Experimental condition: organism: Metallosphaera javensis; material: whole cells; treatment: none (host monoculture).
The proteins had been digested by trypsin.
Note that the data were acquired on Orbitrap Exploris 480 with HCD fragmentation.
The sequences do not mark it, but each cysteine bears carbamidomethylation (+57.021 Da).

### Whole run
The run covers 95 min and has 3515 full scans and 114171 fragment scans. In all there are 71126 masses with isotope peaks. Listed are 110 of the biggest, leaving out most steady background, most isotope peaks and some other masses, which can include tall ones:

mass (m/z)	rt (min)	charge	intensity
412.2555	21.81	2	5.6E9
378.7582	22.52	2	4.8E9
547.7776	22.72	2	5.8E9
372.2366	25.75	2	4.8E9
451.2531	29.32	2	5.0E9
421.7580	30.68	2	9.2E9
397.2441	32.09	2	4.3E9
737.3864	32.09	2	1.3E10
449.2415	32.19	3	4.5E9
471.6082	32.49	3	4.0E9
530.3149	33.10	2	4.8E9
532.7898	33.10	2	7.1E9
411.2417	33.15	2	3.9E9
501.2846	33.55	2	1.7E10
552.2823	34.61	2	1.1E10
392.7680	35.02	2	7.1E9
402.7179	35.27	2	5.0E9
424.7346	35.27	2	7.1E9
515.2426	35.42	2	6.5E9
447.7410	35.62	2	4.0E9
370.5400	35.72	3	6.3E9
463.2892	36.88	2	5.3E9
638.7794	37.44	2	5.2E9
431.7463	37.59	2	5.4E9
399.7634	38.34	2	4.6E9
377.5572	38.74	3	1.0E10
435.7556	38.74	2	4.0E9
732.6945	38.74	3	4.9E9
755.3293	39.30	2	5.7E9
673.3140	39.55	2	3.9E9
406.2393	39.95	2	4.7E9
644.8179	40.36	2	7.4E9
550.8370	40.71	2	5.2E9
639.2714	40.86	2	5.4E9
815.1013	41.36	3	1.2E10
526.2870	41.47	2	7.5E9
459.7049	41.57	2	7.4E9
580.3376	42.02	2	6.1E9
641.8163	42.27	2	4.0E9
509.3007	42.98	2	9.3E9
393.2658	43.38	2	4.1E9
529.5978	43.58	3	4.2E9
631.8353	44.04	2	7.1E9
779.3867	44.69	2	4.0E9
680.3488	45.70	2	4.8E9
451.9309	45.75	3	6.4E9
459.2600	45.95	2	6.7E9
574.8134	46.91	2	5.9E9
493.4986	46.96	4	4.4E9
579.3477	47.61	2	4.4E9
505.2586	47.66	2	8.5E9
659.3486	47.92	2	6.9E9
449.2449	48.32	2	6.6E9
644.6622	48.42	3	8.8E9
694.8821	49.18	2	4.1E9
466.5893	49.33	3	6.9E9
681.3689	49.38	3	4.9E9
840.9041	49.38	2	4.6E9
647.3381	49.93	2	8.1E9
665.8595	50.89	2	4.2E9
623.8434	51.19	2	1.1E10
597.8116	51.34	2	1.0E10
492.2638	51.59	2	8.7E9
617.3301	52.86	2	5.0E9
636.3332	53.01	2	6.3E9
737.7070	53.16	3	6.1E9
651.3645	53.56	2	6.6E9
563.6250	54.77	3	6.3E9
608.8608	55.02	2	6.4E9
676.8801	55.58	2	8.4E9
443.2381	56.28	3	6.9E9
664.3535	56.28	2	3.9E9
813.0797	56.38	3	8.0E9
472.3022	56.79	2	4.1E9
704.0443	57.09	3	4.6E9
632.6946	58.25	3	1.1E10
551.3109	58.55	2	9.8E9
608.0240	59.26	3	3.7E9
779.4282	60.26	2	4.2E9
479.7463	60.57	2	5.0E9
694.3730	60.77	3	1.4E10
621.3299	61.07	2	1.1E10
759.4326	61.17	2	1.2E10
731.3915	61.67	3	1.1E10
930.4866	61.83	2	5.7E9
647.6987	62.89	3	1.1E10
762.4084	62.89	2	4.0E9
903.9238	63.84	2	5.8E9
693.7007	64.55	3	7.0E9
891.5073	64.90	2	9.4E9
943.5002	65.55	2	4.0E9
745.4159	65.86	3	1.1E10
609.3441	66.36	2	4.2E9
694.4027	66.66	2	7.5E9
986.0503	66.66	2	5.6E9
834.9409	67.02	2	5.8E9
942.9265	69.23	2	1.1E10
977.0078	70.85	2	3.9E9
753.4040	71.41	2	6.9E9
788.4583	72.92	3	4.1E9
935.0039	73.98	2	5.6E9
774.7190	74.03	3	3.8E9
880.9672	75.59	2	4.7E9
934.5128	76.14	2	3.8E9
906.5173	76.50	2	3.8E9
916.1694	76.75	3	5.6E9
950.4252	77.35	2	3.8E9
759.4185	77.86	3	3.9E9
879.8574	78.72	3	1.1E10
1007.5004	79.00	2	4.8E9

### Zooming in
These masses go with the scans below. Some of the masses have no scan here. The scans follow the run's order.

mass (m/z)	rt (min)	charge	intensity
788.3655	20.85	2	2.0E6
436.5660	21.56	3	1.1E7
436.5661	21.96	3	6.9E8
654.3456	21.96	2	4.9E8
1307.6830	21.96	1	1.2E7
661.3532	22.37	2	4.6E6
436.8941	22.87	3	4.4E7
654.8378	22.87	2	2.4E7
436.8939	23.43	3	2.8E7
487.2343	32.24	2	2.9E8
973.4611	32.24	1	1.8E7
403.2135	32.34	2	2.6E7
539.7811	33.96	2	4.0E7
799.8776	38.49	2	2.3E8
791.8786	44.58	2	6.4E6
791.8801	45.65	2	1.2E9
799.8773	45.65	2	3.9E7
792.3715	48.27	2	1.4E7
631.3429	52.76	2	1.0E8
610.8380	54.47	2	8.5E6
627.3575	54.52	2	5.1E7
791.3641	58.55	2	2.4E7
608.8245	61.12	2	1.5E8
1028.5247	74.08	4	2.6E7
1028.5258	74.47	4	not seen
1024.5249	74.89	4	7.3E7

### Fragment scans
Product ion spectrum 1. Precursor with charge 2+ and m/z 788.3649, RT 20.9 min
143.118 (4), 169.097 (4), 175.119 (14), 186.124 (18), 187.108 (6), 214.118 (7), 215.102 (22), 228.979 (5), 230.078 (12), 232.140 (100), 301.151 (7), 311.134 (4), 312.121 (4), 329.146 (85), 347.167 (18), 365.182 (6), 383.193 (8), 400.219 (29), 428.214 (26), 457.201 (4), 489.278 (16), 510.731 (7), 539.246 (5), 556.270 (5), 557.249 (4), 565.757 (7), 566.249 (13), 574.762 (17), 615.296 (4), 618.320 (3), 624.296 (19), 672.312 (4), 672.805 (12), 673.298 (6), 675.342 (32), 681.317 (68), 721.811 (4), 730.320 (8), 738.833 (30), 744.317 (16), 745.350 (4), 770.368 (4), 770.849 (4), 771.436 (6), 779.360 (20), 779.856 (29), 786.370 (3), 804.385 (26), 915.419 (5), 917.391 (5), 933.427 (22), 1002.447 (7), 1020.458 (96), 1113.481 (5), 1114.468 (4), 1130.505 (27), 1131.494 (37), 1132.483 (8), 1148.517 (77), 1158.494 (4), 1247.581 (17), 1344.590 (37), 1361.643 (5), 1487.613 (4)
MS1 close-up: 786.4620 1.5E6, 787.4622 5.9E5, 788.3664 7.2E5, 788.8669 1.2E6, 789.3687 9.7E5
Putative peptide: VDNVQSEEGEKEGR
Posterior probability: 99%
Peak identities:
175.119  y1
186.124  internal NV-CO
187.108  a2
214.118  internal NV
215.102  b2
230.078  internal DN
232.140  y2
301.151  a3
311.134  b3-H2O
312.121  b3-NH3
329.146  b3
400.219  a4
428.214  b4
457.201  internal DNVQ
489.278  y4
510.731  y9++
539.246  b5-NH3
556.270  b5
565.757  y10-H2O++
566.249  y10-NH3++
574.762  y10++
615.296  y11-H2O++
618.320  y5
624.296  y11++
672.312  y12-H2O++
672.805  b12++
675.342  y6
681.317  y12++
730.320  y13-NH3++
738.833  y13++
779.360  p-H2O++
779.856  p-NH3++
786.370  y7-H2O
804.385  y7
915.419  y8-H2O
933.427  y8
1002.447  y9-H2O
1020.458  y9
1130.505  y10-H2O
1131.494  y10-NH3
1148.517  y10
1247.581  y11
1344.590  b12

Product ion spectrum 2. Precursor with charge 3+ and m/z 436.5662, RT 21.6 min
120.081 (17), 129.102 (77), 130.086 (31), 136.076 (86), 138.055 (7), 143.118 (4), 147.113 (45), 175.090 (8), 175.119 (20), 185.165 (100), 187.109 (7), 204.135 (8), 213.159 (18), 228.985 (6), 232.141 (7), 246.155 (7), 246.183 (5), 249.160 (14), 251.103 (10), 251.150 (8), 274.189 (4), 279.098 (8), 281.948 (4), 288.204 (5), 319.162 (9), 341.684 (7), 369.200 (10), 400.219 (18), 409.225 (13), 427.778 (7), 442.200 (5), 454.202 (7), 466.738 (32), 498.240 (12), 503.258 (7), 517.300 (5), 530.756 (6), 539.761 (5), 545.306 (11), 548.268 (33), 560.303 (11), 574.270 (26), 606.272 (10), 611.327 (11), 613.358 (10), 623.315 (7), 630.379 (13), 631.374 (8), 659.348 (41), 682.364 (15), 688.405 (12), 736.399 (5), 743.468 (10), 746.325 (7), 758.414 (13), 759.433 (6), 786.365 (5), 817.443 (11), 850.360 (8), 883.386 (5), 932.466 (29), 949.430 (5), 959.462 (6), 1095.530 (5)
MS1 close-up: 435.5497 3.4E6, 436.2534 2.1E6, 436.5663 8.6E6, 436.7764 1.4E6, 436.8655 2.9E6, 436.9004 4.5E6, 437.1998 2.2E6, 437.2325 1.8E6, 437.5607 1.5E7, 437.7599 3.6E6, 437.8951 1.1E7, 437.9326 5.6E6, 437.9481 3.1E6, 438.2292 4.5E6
Putative peptide: VIYDEKENAVK
Posterior probability: 99%
Peak identities:
129.102  y1-H2O
130.086  y1-NH3
136.076  Y immonium
147.113  y1
185.165  a2
213.159  b2
246.183  y2
251.103  internal YD-CO
279.098  internal YD
400.219  y7-H2O++
409.225  y7++
466.738  y8++
539.761  y9-NH3++
548.268  y9++
560.303  y5
688.405  y6
817.443  y7
932.466  y8
1095.530  y9
Likely also present: MAM(ox)NYAIEHGR, 3+, precursor 436.87. Ions: y1 175.119, y2 232.141, y3 369.200, y4 498.240, y5 611.327, y6 682.364

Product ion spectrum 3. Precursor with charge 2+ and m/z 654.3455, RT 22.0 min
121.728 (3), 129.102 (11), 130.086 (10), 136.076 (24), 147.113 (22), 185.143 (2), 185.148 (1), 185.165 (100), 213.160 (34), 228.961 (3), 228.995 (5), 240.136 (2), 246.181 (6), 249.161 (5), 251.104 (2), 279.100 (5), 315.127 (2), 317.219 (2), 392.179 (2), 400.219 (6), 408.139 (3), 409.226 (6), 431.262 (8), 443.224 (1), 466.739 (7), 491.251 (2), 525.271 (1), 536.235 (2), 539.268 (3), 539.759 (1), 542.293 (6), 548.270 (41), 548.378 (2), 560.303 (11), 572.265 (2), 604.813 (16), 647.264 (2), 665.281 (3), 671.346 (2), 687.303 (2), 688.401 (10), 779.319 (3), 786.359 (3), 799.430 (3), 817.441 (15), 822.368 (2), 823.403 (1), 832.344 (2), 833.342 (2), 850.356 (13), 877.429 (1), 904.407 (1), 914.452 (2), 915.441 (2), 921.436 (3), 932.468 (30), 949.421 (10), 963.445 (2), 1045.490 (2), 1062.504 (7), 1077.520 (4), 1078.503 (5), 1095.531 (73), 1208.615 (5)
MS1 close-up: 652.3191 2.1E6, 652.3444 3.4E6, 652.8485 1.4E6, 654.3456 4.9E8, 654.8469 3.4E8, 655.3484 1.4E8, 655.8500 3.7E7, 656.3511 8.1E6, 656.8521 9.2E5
Same neutral mass as scan 2, at another charge and at about the same time. Shared peaks include scan 2's y5, y6, y7, y7++, y8, y8++, y9 and y9++.
Putative peptide: VIYDEKENAVK
Posterior probability: 99%
Peak identities:
129.102  y1-H2O
130.086  y1-NH3
136.076  Y immonium
147.113  y1
185.165  a2
213.160  b2
246.181  y2
251.104  internal YD-CO
279.100  internal YD
317.219  y3
392.179  internal IYD
400.219  y7-H2O++
408.139  internal YDE
409.226  y7++
431.262  y4
443.224  internal KENA
466.739  y8++
491.251  b4
536.235  internal YDEK
539.268  y9-H2O++
539.759  y9-NH3++
542.293  y5-H2O
548.270  y9++
560.303  y5
604.813  y10++
688.401  y6
799.430  y7-H2O
817.441  y7
877.429  b7
914.452  y8-H2O
915.441  y8-NH3
932.468  y8
1045.490  b9-NH3
1062.504  b9
1077.520  y9-H2O
1078.503  y9-NH3
1095.531  y9
1208.615  y10

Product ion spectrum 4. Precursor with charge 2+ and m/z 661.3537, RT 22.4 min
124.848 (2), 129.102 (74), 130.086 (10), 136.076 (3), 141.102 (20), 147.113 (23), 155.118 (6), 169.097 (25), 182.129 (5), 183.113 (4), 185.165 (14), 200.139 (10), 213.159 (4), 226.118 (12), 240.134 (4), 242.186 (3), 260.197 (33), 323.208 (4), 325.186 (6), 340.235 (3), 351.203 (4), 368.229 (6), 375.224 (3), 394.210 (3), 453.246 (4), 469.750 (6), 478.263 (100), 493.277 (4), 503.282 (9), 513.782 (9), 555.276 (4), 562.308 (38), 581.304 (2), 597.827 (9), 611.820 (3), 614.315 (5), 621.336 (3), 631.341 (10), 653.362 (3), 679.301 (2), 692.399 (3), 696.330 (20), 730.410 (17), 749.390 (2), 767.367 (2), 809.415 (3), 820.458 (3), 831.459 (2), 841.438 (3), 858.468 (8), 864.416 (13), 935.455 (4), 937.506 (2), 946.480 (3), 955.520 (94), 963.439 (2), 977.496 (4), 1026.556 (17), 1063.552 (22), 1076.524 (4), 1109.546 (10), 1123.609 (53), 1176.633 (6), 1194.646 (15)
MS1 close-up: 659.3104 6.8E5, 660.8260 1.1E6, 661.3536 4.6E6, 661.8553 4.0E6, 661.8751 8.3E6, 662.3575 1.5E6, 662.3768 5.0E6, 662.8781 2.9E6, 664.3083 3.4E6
Putative peptide: VIYDEK(me)ENAVK
Posterior probability: 20%
Next best: VIYDE(me)KENAVK (confidence 5%); VIYDEKE(me)NAVK (confidence 5%)
Positional isomers that this scan does not fully resolve.
Peak identities, taking the likeliest candidate:
129.102  y1-H2O
130.086  y1-NH3
136.076  Y immonium
147.113  y1
185.165  a2
213.159  b2
555.276  y9++
611.820  y10++
831.459  y7
946.480  y8
1076.524  b9
1109.546  y9

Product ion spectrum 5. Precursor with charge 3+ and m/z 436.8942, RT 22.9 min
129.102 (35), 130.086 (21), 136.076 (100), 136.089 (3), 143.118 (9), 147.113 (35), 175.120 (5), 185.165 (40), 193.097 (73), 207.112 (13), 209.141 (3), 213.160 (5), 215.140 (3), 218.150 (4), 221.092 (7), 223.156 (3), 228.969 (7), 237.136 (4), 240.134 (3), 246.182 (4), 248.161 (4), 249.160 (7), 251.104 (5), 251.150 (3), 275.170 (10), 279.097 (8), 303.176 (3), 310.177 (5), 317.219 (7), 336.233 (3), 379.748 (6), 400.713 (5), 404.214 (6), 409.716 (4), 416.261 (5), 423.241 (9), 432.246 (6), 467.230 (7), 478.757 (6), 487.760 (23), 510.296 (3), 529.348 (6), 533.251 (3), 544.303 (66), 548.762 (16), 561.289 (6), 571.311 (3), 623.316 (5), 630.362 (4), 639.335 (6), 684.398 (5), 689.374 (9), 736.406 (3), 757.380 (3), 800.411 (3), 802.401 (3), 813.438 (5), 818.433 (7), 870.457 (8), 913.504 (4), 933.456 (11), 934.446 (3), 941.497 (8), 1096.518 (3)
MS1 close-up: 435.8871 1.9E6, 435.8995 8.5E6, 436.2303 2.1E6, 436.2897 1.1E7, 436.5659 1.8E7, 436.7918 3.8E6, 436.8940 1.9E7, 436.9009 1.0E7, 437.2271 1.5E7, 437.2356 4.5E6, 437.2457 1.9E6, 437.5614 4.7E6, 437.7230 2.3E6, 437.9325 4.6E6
Compared with scan 2, this peptide measures about 0.98 Da heavier. Shared peaks include that scan's b2, y1 and y2. Moved by the same mass, divided by the ion's charge: that scan's y5 to 561.289, y7 to 818.433, y7++ to 409.716, y8 to 933.456, y8++ to 467.230.
Putative peptide: VIYDEKEN(deam)AVK
Posterior probability: 99%
Peak identities:
129.102  y1-H2O
130.086  y1-NH3
136.076  Y immonium
147.113  y1
185.165  a2
213.160  b2
246.182  y2
251.104  internal YD-CO
279.097  internal YD
317.219  y3
400.713  y7-H2O++
409.716  y7++
432.246  y4
467.230  y8++
548.762  y9++
561.289  y5
800.411  y7-H2O
818.433  y7
933.456  y8
1096.518  y9

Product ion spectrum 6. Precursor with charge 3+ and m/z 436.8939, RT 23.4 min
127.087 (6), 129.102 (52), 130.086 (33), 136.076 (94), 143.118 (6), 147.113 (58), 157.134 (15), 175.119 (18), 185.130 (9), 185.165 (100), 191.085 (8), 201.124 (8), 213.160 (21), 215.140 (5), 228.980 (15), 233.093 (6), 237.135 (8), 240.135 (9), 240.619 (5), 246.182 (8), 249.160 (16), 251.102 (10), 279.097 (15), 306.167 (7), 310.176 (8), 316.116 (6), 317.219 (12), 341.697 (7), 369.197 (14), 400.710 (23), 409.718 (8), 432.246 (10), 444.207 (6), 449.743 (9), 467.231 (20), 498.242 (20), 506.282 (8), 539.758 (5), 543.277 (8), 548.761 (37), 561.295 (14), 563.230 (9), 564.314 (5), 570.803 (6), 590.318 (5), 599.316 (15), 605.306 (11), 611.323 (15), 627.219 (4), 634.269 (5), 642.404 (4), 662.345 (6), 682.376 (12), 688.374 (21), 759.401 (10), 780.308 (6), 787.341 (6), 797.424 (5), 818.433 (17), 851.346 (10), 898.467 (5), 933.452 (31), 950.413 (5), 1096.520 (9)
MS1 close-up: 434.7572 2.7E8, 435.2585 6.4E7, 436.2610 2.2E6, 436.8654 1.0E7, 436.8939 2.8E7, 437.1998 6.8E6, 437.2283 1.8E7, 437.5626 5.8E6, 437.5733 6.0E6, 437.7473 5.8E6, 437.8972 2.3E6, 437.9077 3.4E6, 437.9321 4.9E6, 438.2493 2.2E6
Same precursor as scan 5. The peaks in common include that scan's y4, y5, y7, y7++, y8, y8++, y9 and y9++.
Putative peptide: VIYDEKEN(deam)AVK
Posterior probability: 99%
Peak identities:
129.102  y1-H2O
130.086  y1-NH3
136.076  Y immonium
147.113  y1
185.165  a2
213.160  b2
246.182  y2
251.102  internal YD-CO
279.097  internal YD
316.116  internal EN(deam)A
317.219  y3
400.710  y7-H2O++
409.718  y7++
432.246  y4
444.207  internal KEN(deam)A
467.231  y8++
539.758  y9-H2O++
543.277  y5-H2O
548.761  y9++
561.295  y5
605.306  y10++
818.433  y7
933.452  y8
1096.520  y9

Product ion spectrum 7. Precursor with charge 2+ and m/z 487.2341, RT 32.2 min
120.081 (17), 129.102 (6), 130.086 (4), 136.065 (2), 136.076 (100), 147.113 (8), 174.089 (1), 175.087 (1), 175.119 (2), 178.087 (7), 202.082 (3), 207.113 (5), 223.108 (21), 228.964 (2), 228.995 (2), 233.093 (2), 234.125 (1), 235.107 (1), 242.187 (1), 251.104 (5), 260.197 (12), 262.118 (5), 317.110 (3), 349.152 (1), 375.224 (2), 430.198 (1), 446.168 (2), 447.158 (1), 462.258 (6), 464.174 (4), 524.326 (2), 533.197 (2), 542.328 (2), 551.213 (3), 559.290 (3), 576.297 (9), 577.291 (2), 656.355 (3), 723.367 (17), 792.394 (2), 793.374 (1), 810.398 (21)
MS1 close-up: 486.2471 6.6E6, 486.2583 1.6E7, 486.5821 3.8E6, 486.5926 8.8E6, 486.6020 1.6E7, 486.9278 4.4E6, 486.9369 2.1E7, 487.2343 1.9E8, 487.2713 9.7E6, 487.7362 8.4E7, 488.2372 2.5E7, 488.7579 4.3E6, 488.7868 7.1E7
Putative peptide: YSFNSDLK
Posterior probability: 99%
Peak identities:
120.081  F immonium
129.102  y1-H2O
130.086  y1-NH3
136.076  Y immonium
147.113  y1
174.089  internal NS-CO
202.082  internal NS
207.113  internal SF-CO
223.108  a2
233.093  b2-H2O
234.125  internal FN-CO
235.107  internal SF
242.187  y2-H2O
251.104  b2
260.197  y2
262.118  internal FN
317.110  internal NSD
349.152  internal SFN
375.224  y3
462.258  y4
576.297  y5
723.367  y6
792.394  y7-H2O
793.374  y7-NH3
810.398  y7

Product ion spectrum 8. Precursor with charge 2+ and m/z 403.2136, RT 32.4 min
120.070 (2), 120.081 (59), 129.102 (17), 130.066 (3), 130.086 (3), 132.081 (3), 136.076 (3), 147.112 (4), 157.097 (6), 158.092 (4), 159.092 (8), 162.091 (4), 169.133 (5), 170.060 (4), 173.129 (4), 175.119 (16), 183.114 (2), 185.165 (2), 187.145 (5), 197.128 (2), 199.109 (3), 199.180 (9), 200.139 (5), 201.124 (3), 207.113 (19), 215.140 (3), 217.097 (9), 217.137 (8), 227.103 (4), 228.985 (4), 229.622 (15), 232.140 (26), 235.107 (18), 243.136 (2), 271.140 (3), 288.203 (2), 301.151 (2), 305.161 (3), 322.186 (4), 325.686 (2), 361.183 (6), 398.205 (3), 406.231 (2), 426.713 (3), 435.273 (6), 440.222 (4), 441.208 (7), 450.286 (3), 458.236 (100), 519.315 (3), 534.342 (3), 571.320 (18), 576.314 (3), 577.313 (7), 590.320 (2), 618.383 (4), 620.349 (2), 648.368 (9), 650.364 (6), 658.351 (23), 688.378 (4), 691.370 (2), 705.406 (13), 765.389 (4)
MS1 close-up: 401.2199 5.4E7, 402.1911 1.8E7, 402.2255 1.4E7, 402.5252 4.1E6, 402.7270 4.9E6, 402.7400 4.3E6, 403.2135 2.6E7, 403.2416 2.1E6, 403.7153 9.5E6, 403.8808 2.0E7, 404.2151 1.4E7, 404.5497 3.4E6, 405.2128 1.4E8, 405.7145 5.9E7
Putative peptide: FSIPEGR
Posterior probability: 99%
Peak identities:
120.081  F immonium
158.092  y1-NH3
173.129  internal SI-CO
175.119  y1
183.114  internal SI-H2O
199.109  internal PE-CO
201.124  internal SI
207.113  a2
217.097  b2-H2O
227.103  internal PE
229.622  y4++
232.140  y2
235.107  b2
361.183  y3
440.222  y4-H2O
441.208  y4-NH3
458.236  y4
571.320  y5
658.351  y6
Likely also present: VGNVIFR, 2+, precursor 402.74. Ions: b2 157.097, b3 271.140, y2 322.186, y3 435.273, y4 534.342, y6 705.406

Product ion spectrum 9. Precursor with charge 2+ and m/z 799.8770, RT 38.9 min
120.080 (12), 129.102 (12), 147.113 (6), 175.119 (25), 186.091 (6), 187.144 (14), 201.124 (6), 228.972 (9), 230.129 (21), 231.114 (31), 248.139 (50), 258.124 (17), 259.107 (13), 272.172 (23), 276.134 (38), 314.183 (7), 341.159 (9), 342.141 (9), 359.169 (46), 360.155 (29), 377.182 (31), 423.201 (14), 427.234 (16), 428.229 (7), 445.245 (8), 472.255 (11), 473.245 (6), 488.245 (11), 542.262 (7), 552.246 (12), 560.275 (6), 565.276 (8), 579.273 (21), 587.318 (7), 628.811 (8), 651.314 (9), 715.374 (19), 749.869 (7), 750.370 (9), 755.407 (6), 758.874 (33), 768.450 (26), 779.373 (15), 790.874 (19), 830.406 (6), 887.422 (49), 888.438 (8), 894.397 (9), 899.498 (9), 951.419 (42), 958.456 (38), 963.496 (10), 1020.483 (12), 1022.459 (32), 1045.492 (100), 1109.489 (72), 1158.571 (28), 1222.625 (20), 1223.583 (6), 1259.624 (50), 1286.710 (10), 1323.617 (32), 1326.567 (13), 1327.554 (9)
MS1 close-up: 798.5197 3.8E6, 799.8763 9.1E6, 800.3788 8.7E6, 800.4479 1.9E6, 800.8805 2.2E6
Putative peptide: QFTISAGDQVETM(ox)R
Posterior probability: 99%
Peak identities:
120.080  F immonium
175.119  y1
201.124  internal IS
248.139  a2
258.124  b2-H2O
259.107  b2-NH3
276.134  b2
359.169  b3-H2O
360.155  b3-NH3
377.182  b3
423.201  y3
472.255  b4-H2O
473.245  b4-NH3
488.245  y4-CH4SO
552.246  y4
560.275  b5-NH3
587.318  y5-CH4SO
651.314  y5
715.374  y6-CH4SO
779.373  y6
790.874  p-H2O++
830.406  y7-CH4SO
887.422  y8-CH4SO
894.397  y7
951.419  y8
958.456  y9-CH4SO
1022.459  y9
1045.492  y10-CH4SO
1109.489  y10
1158.571  y11-CH4SO
1259.624  y12-CH4SO
1323.617  y12

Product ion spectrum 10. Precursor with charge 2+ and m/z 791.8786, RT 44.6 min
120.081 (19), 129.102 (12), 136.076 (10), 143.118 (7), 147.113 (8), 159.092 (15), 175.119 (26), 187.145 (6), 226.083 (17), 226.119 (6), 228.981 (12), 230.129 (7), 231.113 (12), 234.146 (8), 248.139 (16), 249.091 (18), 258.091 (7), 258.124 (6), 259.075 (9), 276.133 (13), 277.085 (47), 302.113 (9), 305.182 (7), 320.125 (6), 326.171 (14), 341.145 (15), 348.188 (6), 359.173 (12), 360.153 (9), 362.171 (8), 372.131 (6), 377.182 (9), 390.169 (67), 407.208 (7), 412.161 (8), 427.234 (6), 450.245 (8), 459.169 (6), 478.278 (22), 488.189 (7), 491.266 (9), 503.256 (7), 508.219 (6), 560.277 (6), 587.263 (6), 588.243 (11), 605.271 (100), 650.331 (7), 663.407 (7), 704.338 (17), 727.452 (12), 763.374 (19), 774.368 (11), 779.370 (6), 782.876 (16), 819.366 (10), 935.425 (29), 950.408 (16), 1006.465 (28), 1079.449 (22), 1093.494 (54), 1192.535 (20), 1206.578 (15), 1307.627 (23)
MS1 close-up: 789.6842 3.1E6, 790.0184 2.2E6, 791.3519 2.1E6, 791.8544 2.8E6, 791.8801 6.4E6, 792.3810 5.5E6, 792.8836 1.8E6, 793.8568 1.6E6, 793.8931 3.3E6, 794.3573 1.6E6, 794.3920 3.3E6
Relative to scan 9, this peptide measures about 16.00 Da lighter. The peaks in common include scan 9's b2, b3 and y1. Shifted by that mass: that scan's y3 to 407.208, y6 to 763.374, y8 to 935.425, y9 to 1006.465, y10 to 1093.494.
Putative peptide: QFTISAGDQVETMR
Posterior probability: 99%
Peak identities:
120.081  F immonium
175.119  y1
248.139  a2
258.124  b2-H2O
276.133  b2
359.173  b3-H2O
360.153  b3-NH3
377.182  b3
407.208  y3
560.277  b5-NH3
763.374  y6
782.876  p-H2O++
935.425  y8
1006.465  y9
1093.494  y10
1206.578  y11
1307.627  y12

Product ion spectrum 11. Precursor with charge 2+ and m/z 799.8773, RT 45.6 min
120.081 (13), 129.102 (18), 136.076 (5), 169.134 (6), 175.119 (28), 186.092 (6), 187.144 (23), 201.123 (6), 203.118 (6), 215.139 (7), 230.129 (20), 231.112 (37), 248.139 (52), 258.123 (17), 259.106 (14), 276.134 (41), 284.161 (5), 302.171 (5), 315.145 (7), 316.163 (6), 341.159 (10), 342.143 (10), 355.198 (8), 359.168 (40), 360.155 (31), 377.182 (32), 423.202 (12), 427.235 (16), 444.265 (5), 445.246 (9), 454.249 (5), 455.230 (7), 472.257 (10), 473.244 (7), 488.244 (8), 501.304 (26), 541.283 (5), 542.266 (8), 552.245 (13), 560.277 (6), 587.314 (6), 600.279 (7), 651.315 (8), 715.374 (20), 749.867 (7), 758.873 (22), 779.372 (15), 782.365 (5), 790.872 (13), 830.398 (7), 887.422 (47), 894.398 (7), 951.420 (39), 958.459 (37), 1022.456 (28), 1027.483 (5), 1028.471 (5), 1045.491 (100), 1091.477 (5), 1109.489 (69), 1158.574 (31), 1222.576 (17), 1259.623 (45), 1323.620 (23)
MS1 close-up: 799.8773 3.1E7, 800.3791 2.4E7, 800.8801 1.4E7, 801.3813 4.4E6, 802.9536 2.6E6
The same precursor as scan 9, but 7 min later. Shared peaks include scan 9's y4, y5, y6, y7, y8, y9, y10 and y12.
Putative peptide: QFTISAGDQVETM(ox)R
Posterior probability: 99%
Peak identities:
120.081  F immonium
175.119  y1
187.144  internal TI-CO
201.123  internal IS
215.139  internal TI
248.139  a2
258.123  b2-H2O
259.106  b2-NH3
276.134  b2
284.161  internal TIS-H2O
302.171  internal TIS
359.168  b3-H2O
360.155  b3-NH3
377.182  b3
423.202  y3
472.257  b4-H2O
473.244  b4-NH3
488.244  y4-CH4SO
552.245  y4
560.277  b5-NH3
587.314  y5-CH4SO
651.315  y5
715.374  y6-CH4SO
779.372  y6
790.872  p-H2O++
830.398  y7-CH4SO
887.422  y8-CH4SO
894.398  y7
951.420  y8
958.459  y9-CH4SO
1022.456  y9
1045.491  y10-CH4SO
1091.477  y10-H2O
1109.489  y10
1158.574  y11-CH4SO
1222.576  y11
1259.623  y12-CH4SO
1323.620  y12

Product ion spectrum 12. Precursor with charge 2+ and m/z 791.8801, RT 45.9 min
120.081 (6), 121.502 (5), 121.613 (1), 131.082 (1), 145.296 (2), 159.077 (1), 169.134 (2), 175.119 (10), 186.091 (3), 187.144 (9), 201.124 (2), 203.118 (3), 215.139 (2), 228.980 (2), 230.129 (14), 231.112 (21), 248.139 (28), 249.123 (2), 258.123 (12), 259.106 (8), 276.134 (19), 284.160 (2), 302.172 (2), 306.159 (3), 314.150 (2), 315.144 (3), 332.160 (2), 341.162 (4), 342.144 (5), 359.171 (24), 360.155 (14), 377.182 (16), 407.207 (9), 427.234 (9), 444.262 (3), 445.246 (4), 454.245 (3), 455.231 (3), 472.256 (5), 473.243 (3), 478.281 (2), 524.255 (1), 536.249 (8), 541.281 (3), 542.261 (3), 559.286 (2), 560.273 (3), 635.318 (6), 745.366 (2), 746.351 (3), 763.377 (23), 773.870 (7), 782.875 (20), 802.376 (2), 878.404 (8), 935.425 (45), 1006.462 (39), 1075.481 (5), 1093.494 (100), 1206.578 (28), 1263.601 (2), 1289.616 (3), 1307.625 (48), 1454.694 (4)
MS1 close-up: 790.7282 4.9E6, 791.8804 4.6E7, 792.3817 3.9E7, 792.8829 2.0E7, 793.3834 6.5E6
Same precursor as scan 10. Recurring here: scan 10's y1, y3, y6, y8, y9, y10, y11 and y12.
Putative peptide: QFTISAGDQVETMR
Posterior probability: 99%
Peak identities:
120.081  F immonium
131.082  internal SA-CO
159.077  internal SA
175.119  y1
187.144  internal TI-CO
201.124  internal IS
215.139  internal TI
231.112  internal FT-H2O
248.139  a2
249.123  internal FT
258.123  b2-H2O
259.106  b2-NH3
276.134  b2
284.160  internal TIS-H2O
302.172  internal TIS
306.159  y2
359.171  b3-H2O
360.155  b3-NH3
377.182  b3
407.207  y3
472.256  b4-H2O
473.243  b4-NH3
536.249  y4
559.286  b5-H2O
560.273  b5-NH3
635.318  y5
745.366  y6-H2O
746.351  y6-NH3
763.377  y6
782.875  p-H2O++
802.376  b8-H2O
878.404  y7
935.425  y8
1006.462  y9
1075.481  y10-H2O
1093.494  y10
1206.578  y11
1289.616  y12-H2O
1307.625  y12
1454.694  y13

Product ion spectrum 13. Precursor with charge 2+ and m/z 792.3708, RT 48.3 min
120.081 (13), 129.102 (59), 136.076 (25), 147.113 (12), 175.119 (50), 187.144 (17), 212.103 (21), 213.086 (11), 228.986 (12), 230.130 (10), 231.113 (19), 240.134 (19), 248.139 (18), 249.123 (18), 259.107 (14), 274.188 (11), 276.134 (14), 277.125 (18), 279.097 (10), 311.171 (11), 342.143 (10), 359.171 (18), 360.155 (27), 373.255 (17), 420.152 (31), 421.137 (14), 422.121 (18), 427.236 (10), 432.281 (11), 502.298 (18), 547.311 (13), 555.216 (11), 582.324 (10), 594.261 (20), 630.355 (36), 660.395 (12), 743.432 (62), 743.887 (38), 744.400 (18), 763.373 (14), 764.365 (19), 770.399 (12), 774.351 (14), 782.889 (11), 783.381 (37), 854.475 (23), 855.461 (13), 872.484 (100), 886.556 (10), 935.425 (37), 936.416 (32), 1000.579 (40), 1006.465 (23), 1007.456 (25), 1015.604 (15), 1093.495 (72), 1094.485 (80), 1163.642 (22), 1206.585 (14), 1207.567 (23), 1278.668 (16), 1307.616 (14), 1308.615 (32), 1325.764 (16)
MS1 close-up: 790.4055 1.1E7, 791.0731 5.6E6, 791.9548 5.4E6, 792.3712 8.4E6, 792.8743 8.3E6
Against scan 12, the neutral mass is about 0.98 Da heavier. Recurring here: that scan's b2 and y1. Moved by the same mass: scan 12's y6 to 764.365, y8 to 936.416, y9 to 1007.456, y10 to 1094.485, y11 to 1207.567.
Putative peptide: QFTISAGDQ(deam)VETMR
Posterior probability: 80%
Peak identities:
120.081  F immonium
175.119  y1
248.139  a2
259.107  b2-NH3
276.134  b2
359.171  b3-H2O
360.155  b3-NH3
764.365  y6
783.381  p-H2O++
936.416  y8
1007.456  y9
1094.485  y10
1207.567  y11
1308.615  y12

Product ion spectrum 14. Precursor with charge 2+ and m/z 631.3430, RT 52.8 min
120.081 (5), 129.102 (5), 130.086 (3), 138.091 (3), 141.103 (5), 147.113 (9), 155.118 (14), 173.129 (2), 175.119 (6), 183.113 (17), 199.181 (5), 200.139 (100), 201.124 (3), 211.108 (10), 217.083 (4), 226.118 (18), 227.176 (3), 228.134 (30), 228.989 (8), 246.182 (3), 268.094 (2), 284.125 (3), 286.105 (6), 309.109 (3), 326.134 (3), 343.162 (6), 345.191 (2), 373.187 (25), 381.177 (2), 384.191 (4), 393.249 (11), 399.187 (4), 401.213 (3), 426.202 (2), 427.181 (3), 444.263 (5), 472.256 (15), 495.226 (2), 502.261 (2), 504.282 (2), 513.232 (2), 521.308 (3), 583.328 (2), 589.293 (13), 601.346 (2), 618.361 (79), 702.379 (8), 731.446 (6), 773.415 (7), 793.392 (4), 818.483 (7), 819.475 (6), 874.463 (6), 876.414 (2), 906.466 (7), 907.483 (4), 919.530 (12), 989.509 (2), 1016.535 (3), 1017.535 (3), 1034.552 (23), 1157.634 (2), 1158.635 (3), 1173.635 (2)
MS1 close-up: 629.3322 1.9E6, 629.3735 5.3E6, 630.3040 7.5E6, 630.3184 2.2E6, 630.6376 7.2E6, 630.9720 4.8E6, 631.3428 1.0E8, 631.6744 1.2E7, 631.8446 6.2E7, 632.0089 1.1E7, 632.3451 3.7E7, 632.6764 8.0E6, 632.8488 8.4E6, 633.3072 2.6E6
Putative peptide: NLDTSIPQFVK
Posterior probability: 99%
Peak identities:
120.081  F immonium
129.102  y1-H2O
130.086  y1-NH3
147.113  y1
173.129  internal SI-CO
183.113  internal SI-H2O
200.139  a2
201.124  internal SI
211.108  b2-NH3
217.083  internal DT
226.118  internal PQ
228.134  b2
246.182  y2
326.134  b3-NH3
343.162  b3
373.187  internal PQF
393.249  y3
426.202  b4-H2O
427.181  b4-NH3
472.256  internal PQFV
504.282  y4-NH3
513.232  b5-H2O
521.308  y4
618.361  y5
731.446  y6
818.483  y7
919.530  y8
1016.535  y9-H2O
1017.535  y9-NH3
1034.552  y9

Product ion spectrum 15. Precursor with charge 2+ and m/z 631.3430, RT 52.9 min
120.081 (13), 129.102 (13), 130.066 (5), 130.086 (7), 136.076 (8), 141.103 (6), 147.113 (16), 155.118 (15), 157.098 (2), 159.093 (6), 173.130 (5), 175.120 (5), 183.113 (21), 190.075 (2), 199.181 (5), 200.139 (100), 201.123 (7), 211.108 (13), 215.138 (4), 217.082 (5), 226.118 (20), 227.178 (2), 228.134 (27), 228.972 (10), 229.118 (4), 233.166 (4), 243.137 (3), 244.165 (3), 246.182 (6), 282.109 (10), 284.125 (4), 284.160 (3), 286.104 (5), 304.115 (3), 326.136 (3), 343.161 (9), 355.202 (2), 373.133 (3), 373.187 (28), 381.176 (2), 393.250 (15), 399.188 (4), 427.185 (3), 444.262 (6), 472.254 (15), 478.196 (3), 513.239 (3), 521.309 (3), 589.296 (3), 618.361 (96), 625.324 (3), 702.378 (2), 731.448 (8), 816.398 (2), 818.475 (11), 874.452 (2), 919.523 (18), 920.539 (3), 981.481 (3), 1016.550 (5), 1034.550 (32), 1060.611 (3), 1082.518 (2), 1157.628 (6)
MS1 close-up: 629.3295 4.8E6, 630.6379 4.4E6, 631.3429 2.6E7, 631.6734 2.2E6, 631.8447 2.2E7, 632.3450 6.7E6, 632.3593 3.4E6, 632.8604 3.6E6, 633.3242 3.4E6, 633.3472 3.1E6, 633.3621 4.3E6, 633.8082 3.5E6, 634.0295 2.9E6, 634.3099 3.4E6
The same precursor as scan 14 and at about the same time. Recurring here: scan 14's y2, y3, y4, y5, y6, y7, y8 and y9.
Putative peptide: NLDTSIPQFVK
Posterior probability: 99%
Peak identities:
120.081  F immonium
129.102  y1-H2O
130.086  y1-NH3
147.113  y1
173.130  internal SI-CO
183.113  internal SI-H2O
200.139  a2
201.123  internal SI
211.108  b2-NH3
217.082  internal DT
226.118  internal PQ
228.134  b2
229.118  internal LD
246.182  y2
286.104  internal DTS-H2O
304.115  internal DTS
326.136  b3-NH3
343.161  b3
373.187  internal PQF
393.250  y3
427.185  b4-NH3
472.254  internal PQFV
521.309  y4
618.361  y5
731.448  y6
818.475  y7
919.523  y8
1016.550  y9-H2O
1034.550  y9

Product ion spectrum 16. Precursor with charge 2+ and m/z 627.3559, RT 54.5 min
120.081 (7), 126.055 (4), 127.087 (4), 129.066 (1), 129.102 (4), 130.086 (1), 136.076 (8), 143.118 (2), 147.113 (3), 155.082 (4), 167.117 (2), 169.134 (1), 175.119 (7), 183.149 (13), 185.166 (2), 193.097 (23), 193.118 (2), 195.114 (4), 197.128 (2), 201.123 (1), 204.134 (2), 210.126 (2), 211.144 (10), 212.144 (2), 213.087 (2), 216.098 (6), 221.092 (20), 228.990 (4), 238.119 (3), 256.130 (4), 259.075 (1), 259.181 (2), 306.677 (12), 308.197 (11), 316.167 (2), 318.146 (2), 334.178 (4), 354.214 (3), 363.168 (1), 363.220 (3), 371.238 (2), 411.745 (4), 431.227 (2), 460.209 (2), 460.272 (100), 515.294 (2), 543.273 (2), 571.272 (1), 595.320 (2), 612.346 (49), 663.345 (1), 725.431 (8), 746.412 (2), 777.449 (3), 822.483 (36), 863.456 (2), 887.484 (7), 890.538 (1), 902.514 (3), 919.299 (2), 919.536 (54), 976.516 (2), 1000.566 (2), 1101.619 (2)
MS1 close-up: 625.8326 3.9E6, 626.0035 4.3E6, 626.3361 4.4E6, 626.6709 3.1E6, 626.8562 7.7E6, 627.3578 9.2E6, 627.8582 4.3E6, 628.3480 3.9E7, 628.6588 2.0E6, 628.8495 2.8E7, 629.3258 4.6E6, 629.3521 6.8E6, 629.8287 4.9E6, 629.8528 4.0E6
Putative peptide: GYLPPLPGSPVR isolated at M+1
Posterior probability: 99%
Peak identities:
127.087  internal PG-CO
136.076  Y immonium
155.082  internal PG
167.117  internal PP-CO
169.134  internal PV-CO
175.119  y1
183.149  internal LP-CO
193.097  a2
195.114  internal PP
197.128  internal PV
211.144  internal LP
221.092  b2
306.677  y6++
308.197  internal LPP
316.167  b3-H2O
334.178  b3
354.214  y3-NH3
363.220  y7++
371.238  y3
411.745  y8++
431.227  b4
460.272  y9++
515.294  y5
595.320  y6-NH3
612.346  y6
725.431  y7
822.483  y8
902.514  y9-NH3
919.536  y9

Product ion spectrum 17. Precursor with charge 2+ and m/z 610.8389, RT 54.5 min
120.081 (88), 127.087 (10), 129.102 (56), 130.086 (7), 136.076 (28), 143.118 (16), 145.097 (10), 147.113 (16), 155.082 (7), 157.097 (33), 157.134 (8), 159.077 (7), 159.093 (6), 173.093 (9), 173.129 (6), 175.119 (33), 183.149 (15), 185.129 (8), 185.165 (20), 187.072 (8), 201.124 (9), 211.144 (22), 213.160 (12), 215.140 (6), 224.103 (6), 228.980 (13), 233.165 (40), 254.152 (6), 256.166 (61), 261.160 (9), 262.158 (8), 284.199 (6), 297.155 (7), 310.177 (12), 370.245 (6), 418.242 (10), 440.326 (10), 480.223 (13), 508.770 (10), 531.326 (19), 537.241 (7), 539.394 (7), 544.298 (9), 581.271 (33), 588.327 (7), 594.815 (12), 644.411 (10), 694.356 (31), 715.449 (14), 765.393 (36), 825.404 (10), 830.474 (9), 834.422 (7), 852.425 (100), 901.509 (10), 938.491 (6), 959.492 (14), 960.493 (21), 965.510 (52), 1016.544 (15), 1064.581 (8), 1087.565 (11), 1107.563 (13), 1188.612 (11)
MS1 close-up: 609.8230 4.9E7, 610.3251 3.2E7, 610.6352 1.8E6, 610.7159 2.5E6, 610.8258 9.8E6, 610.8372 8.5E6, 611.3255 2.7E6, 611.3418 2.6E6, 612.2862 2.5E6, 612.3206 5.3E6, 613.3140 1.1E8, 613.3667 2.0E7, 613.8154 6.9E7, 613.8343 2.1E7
Putative peptide: GVVLSALTSMSR
Posterior probability: 99%
Peak identities:
129.102  a2
157.097  b2
157.134  internal AL-CO
159.077  internal SA
173.129  internal LS-CO
175.119  y1
185.129  internal AL
185.165  internal VL-CO
201.124  internal LS
213.160  internal VL
215.140  internal LT
256.166  b3
480.223  y4
581.271  y5
694.356  y6
765.393  y7
834.422  y8-H2O
852.425  y8
965.510  y9
1064.581  y10

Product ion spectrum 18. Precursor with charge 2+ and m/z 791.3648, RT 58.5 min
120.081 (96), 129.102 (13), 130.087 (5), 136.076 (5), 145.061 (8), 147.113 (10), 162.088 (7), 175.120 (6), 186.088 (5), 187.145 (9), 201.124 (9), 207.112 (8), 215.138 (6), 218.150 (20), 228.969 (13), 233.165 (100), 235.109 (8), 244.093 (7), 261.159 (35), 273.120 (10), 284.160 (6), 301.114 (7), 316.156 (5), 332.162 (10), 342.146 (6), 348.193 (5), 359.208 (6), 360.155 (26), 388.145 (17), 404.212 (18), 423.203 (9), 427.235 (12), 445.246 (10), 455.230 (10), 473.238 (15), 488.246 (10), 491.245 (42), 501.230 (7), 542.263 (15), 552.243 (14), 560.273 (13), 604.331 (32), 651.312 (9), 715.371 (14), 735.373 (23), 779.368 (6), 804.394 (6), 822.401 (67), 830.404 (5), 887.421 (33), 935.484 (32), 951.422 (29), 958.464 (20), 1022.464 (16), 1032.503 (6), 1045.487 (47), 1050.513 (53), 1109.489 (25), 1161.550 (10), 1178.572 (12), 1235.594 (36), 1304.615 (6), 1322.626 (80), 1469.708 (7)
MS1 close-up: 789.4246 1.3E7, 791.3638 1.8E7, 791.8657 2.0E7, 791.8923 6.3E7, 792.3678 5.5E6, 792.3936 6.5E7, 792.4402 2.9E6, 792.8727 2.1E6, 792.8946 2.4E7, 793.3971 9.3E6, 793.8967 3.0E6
Relative to scan 9, the neutral mass is about 17.02 Da lighter. Recurring here: that scan's y1, y3, y4, y5, y6, y8, y9 and y10. Moved by the same mass: scan 9's b3 to 360.155.
Putative peptide: (pyro)-QFTISAGDQVETM(ox)R
Posterior probability: 99%
Peak identities:
120.081  F immonium
175.120  y1
244.093  internal AGD
301.114  internal GDQ
332.162  a3
342.146  b3-H2O
360.155  b3
423.203  y3
445.246  a4
455.230  b4-H2O
473.238  b4
488.246  y4-CH4SO
542.263  b5-H2O
552.243  y4
560.273  b5
651.312  y5
715.371  y6-CH4SO
779.368  y6
830.404  y7-CH4SO
887.421  y8-CH4SO
951.422  y8
958.464  y9-CH4SO
1022.464  y9
1045.487  y10-CH4SO
1109.489  y10

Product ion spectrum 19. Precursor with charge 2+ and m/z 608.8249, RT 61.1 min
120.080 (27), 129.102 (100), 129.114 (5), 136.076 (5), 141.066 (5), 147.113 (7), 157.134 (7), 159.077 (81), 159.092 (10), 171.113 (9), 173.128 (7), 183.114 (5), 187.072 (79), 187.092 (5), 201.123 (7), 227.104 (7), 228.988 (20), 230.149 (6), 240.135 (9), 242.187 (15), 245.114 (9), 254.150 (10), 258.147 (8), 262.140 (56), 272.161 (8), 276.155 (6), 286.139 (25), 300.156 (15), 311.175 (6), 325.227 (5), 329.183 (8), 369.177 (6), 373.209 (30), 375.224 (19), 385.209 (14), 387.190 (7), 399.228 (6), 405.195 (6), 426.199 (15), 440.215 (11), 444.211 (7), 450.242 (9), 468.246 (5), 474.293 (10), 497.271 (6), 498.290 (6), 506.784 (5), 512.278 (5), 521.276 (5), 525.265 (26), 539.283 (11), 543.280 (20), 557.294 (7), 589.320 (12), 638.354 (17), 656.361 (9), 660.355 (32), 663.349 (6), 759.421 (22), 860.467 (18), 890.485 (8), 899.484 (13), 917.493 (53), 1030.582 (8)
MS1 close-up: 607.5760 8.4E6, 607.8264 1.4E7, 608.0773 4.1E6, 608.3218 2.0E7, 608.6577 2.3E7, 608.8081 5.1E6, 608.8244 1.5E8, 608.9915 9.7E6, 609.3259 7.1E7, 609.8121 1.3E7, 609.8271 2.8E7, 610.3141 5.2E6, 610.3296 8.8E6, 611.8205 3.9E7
Putative peptide: DALGTVADVIKD
Posterior probability: 99%
Peak identities:
159.077  a2
171.113  internal LG
173.128  internal TV-CO
183.114  internal TV-H2O
187.072  b2
201.123  internal TV
240.135  internal GTV-H2O
242.187  internal IK
245.114  y2-NH3
258.147  internal GTV
262.140  y2
272.161  a3
286.139  internal VAD
300.156  b3
329.183  internal GTVA
375.224  y3
385.209  internal VADV
387.190  internal TVAD
440.215  b5-H2O
450.242  y9-H2O++
474.293  y4
506.784  y10-H2O++
539.283  b6-H2O
557.294  b6
589.320  y5
660.355  y6
759.421  y7
860.467  y8
899.484  y9-H2O
917.493  y9
1030.582  y10

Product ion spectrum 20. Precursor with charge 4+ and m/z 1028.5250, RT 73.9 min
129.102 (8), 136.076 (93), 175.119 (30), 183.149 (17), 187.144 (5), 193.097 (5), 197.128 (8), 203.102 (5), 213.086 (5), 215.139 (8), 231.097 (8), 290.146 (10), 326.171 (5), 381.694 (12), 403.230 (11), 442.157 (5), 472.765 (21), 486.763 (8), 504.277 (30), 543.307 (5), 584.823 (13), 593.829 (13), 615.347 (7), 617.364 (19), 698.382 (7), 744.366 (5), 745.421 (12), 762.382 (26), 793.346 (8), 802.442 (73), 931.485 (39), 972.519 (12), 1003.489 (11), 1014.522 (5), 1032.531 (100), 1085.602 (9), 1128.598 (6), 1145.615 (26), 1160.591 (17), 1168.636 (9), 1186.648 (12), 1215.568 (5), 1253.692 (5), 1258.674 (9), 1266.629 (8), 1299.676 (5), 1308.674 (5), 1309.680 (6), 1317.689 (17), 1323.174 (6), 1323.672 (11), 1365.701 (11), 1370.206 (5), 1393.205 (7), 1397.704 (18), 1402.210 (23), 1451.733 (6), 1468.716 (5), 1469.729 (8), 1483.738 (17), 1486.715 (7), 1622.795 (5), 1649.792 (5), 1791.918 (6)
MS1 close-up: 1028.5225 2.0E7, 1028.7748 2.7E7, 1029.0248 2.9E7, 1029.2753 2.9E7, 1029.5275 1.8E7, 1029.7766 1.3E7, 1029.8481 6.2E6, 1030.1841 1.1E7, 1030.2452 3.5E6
Putative peptide: KGSITQM(ox)PILTMPNDDITHPIPDLTGYITEGQITLDR
Posterior probability: 99%
Peak identities:
136.076  Y immonium
175.119  y1
187.144  internal IT-CO
197.128  internal IT-H2O
203.102  internal TE-CO
213.086  internal PD
215.139  internal IT
231.097  internal TE
290.146  y2
326.171  internal IPD
381.694  b7++
403.230  y3
442.157  internal PNDD
486.763  b9++
504.277  y4
543.307  b10++
584.823  b11-H2O++
593.829  b11++
615.347  b6
617.364  y5
698.382  b7-CH4SO
744.366  b7-H2O
745.421  y6
762.382  b7
802.442  y7
931.485  y8
972.519  b9
1014.522  y9-H2O
1032.531  y9
1085.602  b10
1128.598  y10-NH3
1145.615  y10
1160.591  b21++
1168.636  b11-H2O
1186.648  b11
1253.692  b12-CH4SO
1266.629  b23++
1299.676  b12-H2O
1308.674  y11
1309.680  y11 isotope
1317.689  b12
1323.174  b24++
1323.672  b24++ isotope
1365.701  y12
1393.205  b26-H2O++
1397.704  y25++
1402.210  b26++
1483.738  b27++
1791.918  y16

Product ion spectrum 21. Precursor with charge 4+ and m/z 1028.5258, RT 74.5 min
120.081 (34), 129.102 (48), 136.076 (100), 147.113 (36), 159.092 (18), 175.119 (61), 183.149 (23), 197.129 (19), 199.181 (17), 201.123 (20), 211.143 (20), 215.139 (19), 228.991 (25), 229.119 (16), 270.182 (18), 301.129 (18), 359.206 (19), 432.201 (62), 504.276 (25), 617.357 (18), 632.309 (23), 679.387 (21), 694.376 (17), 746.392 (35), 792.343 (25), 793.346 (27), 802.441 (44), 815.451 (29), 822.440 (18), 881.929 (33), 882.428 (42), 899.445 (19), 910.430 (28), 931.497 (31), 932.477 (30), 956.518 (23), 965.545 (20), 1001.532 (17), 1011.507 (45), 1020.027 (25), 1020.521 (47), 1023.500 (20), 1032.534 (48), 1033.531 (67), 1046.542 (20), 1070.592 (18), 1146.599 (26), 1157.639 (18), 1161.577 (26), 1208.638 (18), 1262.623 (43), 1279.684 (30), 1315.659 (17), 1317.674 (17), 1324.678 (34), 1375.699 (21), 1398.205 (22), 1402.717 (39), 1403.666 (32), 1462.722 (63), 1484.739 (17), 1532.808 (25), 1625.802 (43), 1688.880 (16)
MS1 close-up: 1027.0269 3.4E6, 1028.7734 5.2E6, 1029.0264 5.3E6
Same precursor as scan 20. A modification may sit on another residue here, which would move the fragments between the two sites. The peaks in common include scan 20's b12, y1, y4, y5, y7, y8 and y9.
Putative peptide: KGSITQMPILTM(ox)PNDDITHPIPDLTGYITEGQITLDR
Posterior probability: 90%
Peak identities:
136.076  Y immonium
175.119  y1
504.276  y4
617.357  y5
746.392  b7
802.441  y7
931.497  y8
956.518  b9
1001.532  y18++
1032.534  y9
1317.674  b12
1462.722  y26-NH3++
1625.802  b15-H2O

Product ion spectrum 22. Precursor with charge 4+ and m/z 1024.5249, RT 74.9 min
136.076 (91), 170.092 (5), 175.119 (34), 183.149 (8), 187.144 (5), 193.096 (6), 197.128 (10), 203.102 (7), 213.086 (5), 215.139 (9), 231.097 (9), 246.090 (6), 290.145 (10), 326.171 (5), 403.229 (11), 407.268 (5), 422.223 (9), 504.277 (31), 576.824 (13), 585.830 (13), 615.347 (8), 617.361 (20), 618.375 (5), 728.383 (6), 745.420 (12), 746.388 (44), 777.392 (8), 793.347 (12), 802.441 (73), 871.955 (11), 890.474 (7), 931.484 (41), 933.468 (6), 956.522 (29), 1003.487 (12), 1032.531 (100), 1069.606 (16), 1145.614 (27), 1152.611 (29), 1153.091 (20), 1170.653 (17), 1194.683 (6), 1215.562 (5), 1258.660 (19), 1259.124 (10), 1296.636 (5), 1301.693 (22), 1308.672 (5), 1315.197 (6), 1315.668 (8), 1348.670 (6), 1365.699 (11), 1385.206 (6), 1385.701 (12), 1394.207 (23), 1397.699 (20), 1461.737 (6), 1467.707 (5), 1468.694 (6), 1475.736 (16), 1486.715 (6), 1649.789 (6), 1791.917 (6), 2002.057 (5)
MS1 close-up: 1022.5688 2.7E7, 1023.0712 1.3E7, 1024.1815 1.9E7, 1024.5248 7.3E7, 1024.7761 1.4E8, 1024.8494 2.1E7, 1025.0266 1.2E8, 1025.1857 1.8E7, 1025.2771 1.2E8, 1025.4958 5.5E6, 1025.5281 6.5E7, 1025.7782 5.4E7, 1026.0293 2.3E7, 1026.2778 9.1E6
Compared with scan 20, this peptide measures about 16.00 Da lighter. Recurring here: that scan's y7, y8, y9, y10, y11, y12, y16 and y25++. Shifted by that mass, divided by the ion's charge: scan 20's b7 to 746.388, b9 to 956.522, b10 to 1069.606, b11 to 1170.653, b11++ to 585.830.
Putative peptide: KGSITQMPILTMPNDDITHPIPDLTGYITEGQITLDR
Posterior probability: 99%
Peak identities:
136.076  Y immonium
175.119  y1
187.144  internal IT-CO
197.128  internal IT-H2O
203.102  internal TE-CO
213.086  internal PD
215.139  internal IT
231.097  internal TE
290.145  y2
326.171  internal IPD
403.229  y3
422.223  b8++
504.277  y4
576.824  b11-H2O++
585.830  b11++
615.347  b6
617.361  y5
745.420  y6
746.388  b7
802.441  y7
931.484  y8
956.522  b9
1032.531  y9
1069.606  b10
1145.614  y10
1170.653  b11
1301.693  b12
1308.672  y11
1348.670  y12-NH3
1365.699  y12
1385.206  b26-H2O++
1385.701  b26-NH3++
1394.207  b26++
1397.699  y25++
1475.736  b27++
1791.917  y16
2002.057  y18

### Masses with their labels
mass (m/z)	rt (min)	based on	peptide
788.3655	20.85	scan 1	VDNVQSEEGEKEGR
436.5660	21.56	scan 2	VIYDEKENAVK
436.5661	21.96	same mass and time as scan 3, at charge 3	VIYDEKENAVK
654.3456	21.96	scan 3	VIYDEKENAVK
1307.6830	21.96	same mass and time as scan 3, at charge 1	VIYDEKENAVK
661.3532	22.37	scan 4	VIYDEK(me)ENAVK (only a guess)
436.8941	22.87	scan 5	VIYDEKEN(deam)AVK
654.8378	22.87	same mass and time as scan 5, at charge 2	VIYDEKEN(deam)AVK
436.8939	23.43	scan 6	VIYDEKEN(deam)AVK
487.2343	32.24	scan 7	YSFNSDLK
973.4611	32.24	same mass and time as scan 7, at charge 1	YSFNSDLK
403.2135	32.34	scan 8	FSIPEGR
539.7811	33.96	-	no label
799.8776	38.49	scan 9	QFTISAGDQVETM(ox)R
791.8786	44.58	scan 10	QFTISAGDQVETMR
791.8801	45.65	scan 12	QFTISAGDQVETMR
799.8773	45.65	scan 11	QFTISAGDQVETM(ox)R
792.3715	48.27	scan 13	QFTISAGDQ(deam)VETMR (uncertain)
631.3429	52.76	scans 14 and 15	NLDTSIPQFVK
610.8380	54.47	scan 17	GVVLSALTSMSR
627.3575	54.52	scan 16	GYLPPLPGSPVR isolated at M+1
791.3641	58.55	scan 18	(pyro)-QFTISAGDQVETM(ox)R
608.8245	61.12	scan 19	DALGTVADVIKD
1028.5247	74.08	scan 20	KGSITQM(ox)PILTMPNDDITHPIPDLTGYITEGQITLDR
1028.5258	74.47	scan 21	KGSITQMPILTM(ox)PNDDITHPIPDLTGYITEGQITLDR
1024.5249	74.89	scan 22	KGSITQMPILTMPNDDITHPIPDLTGYITEGQITLDR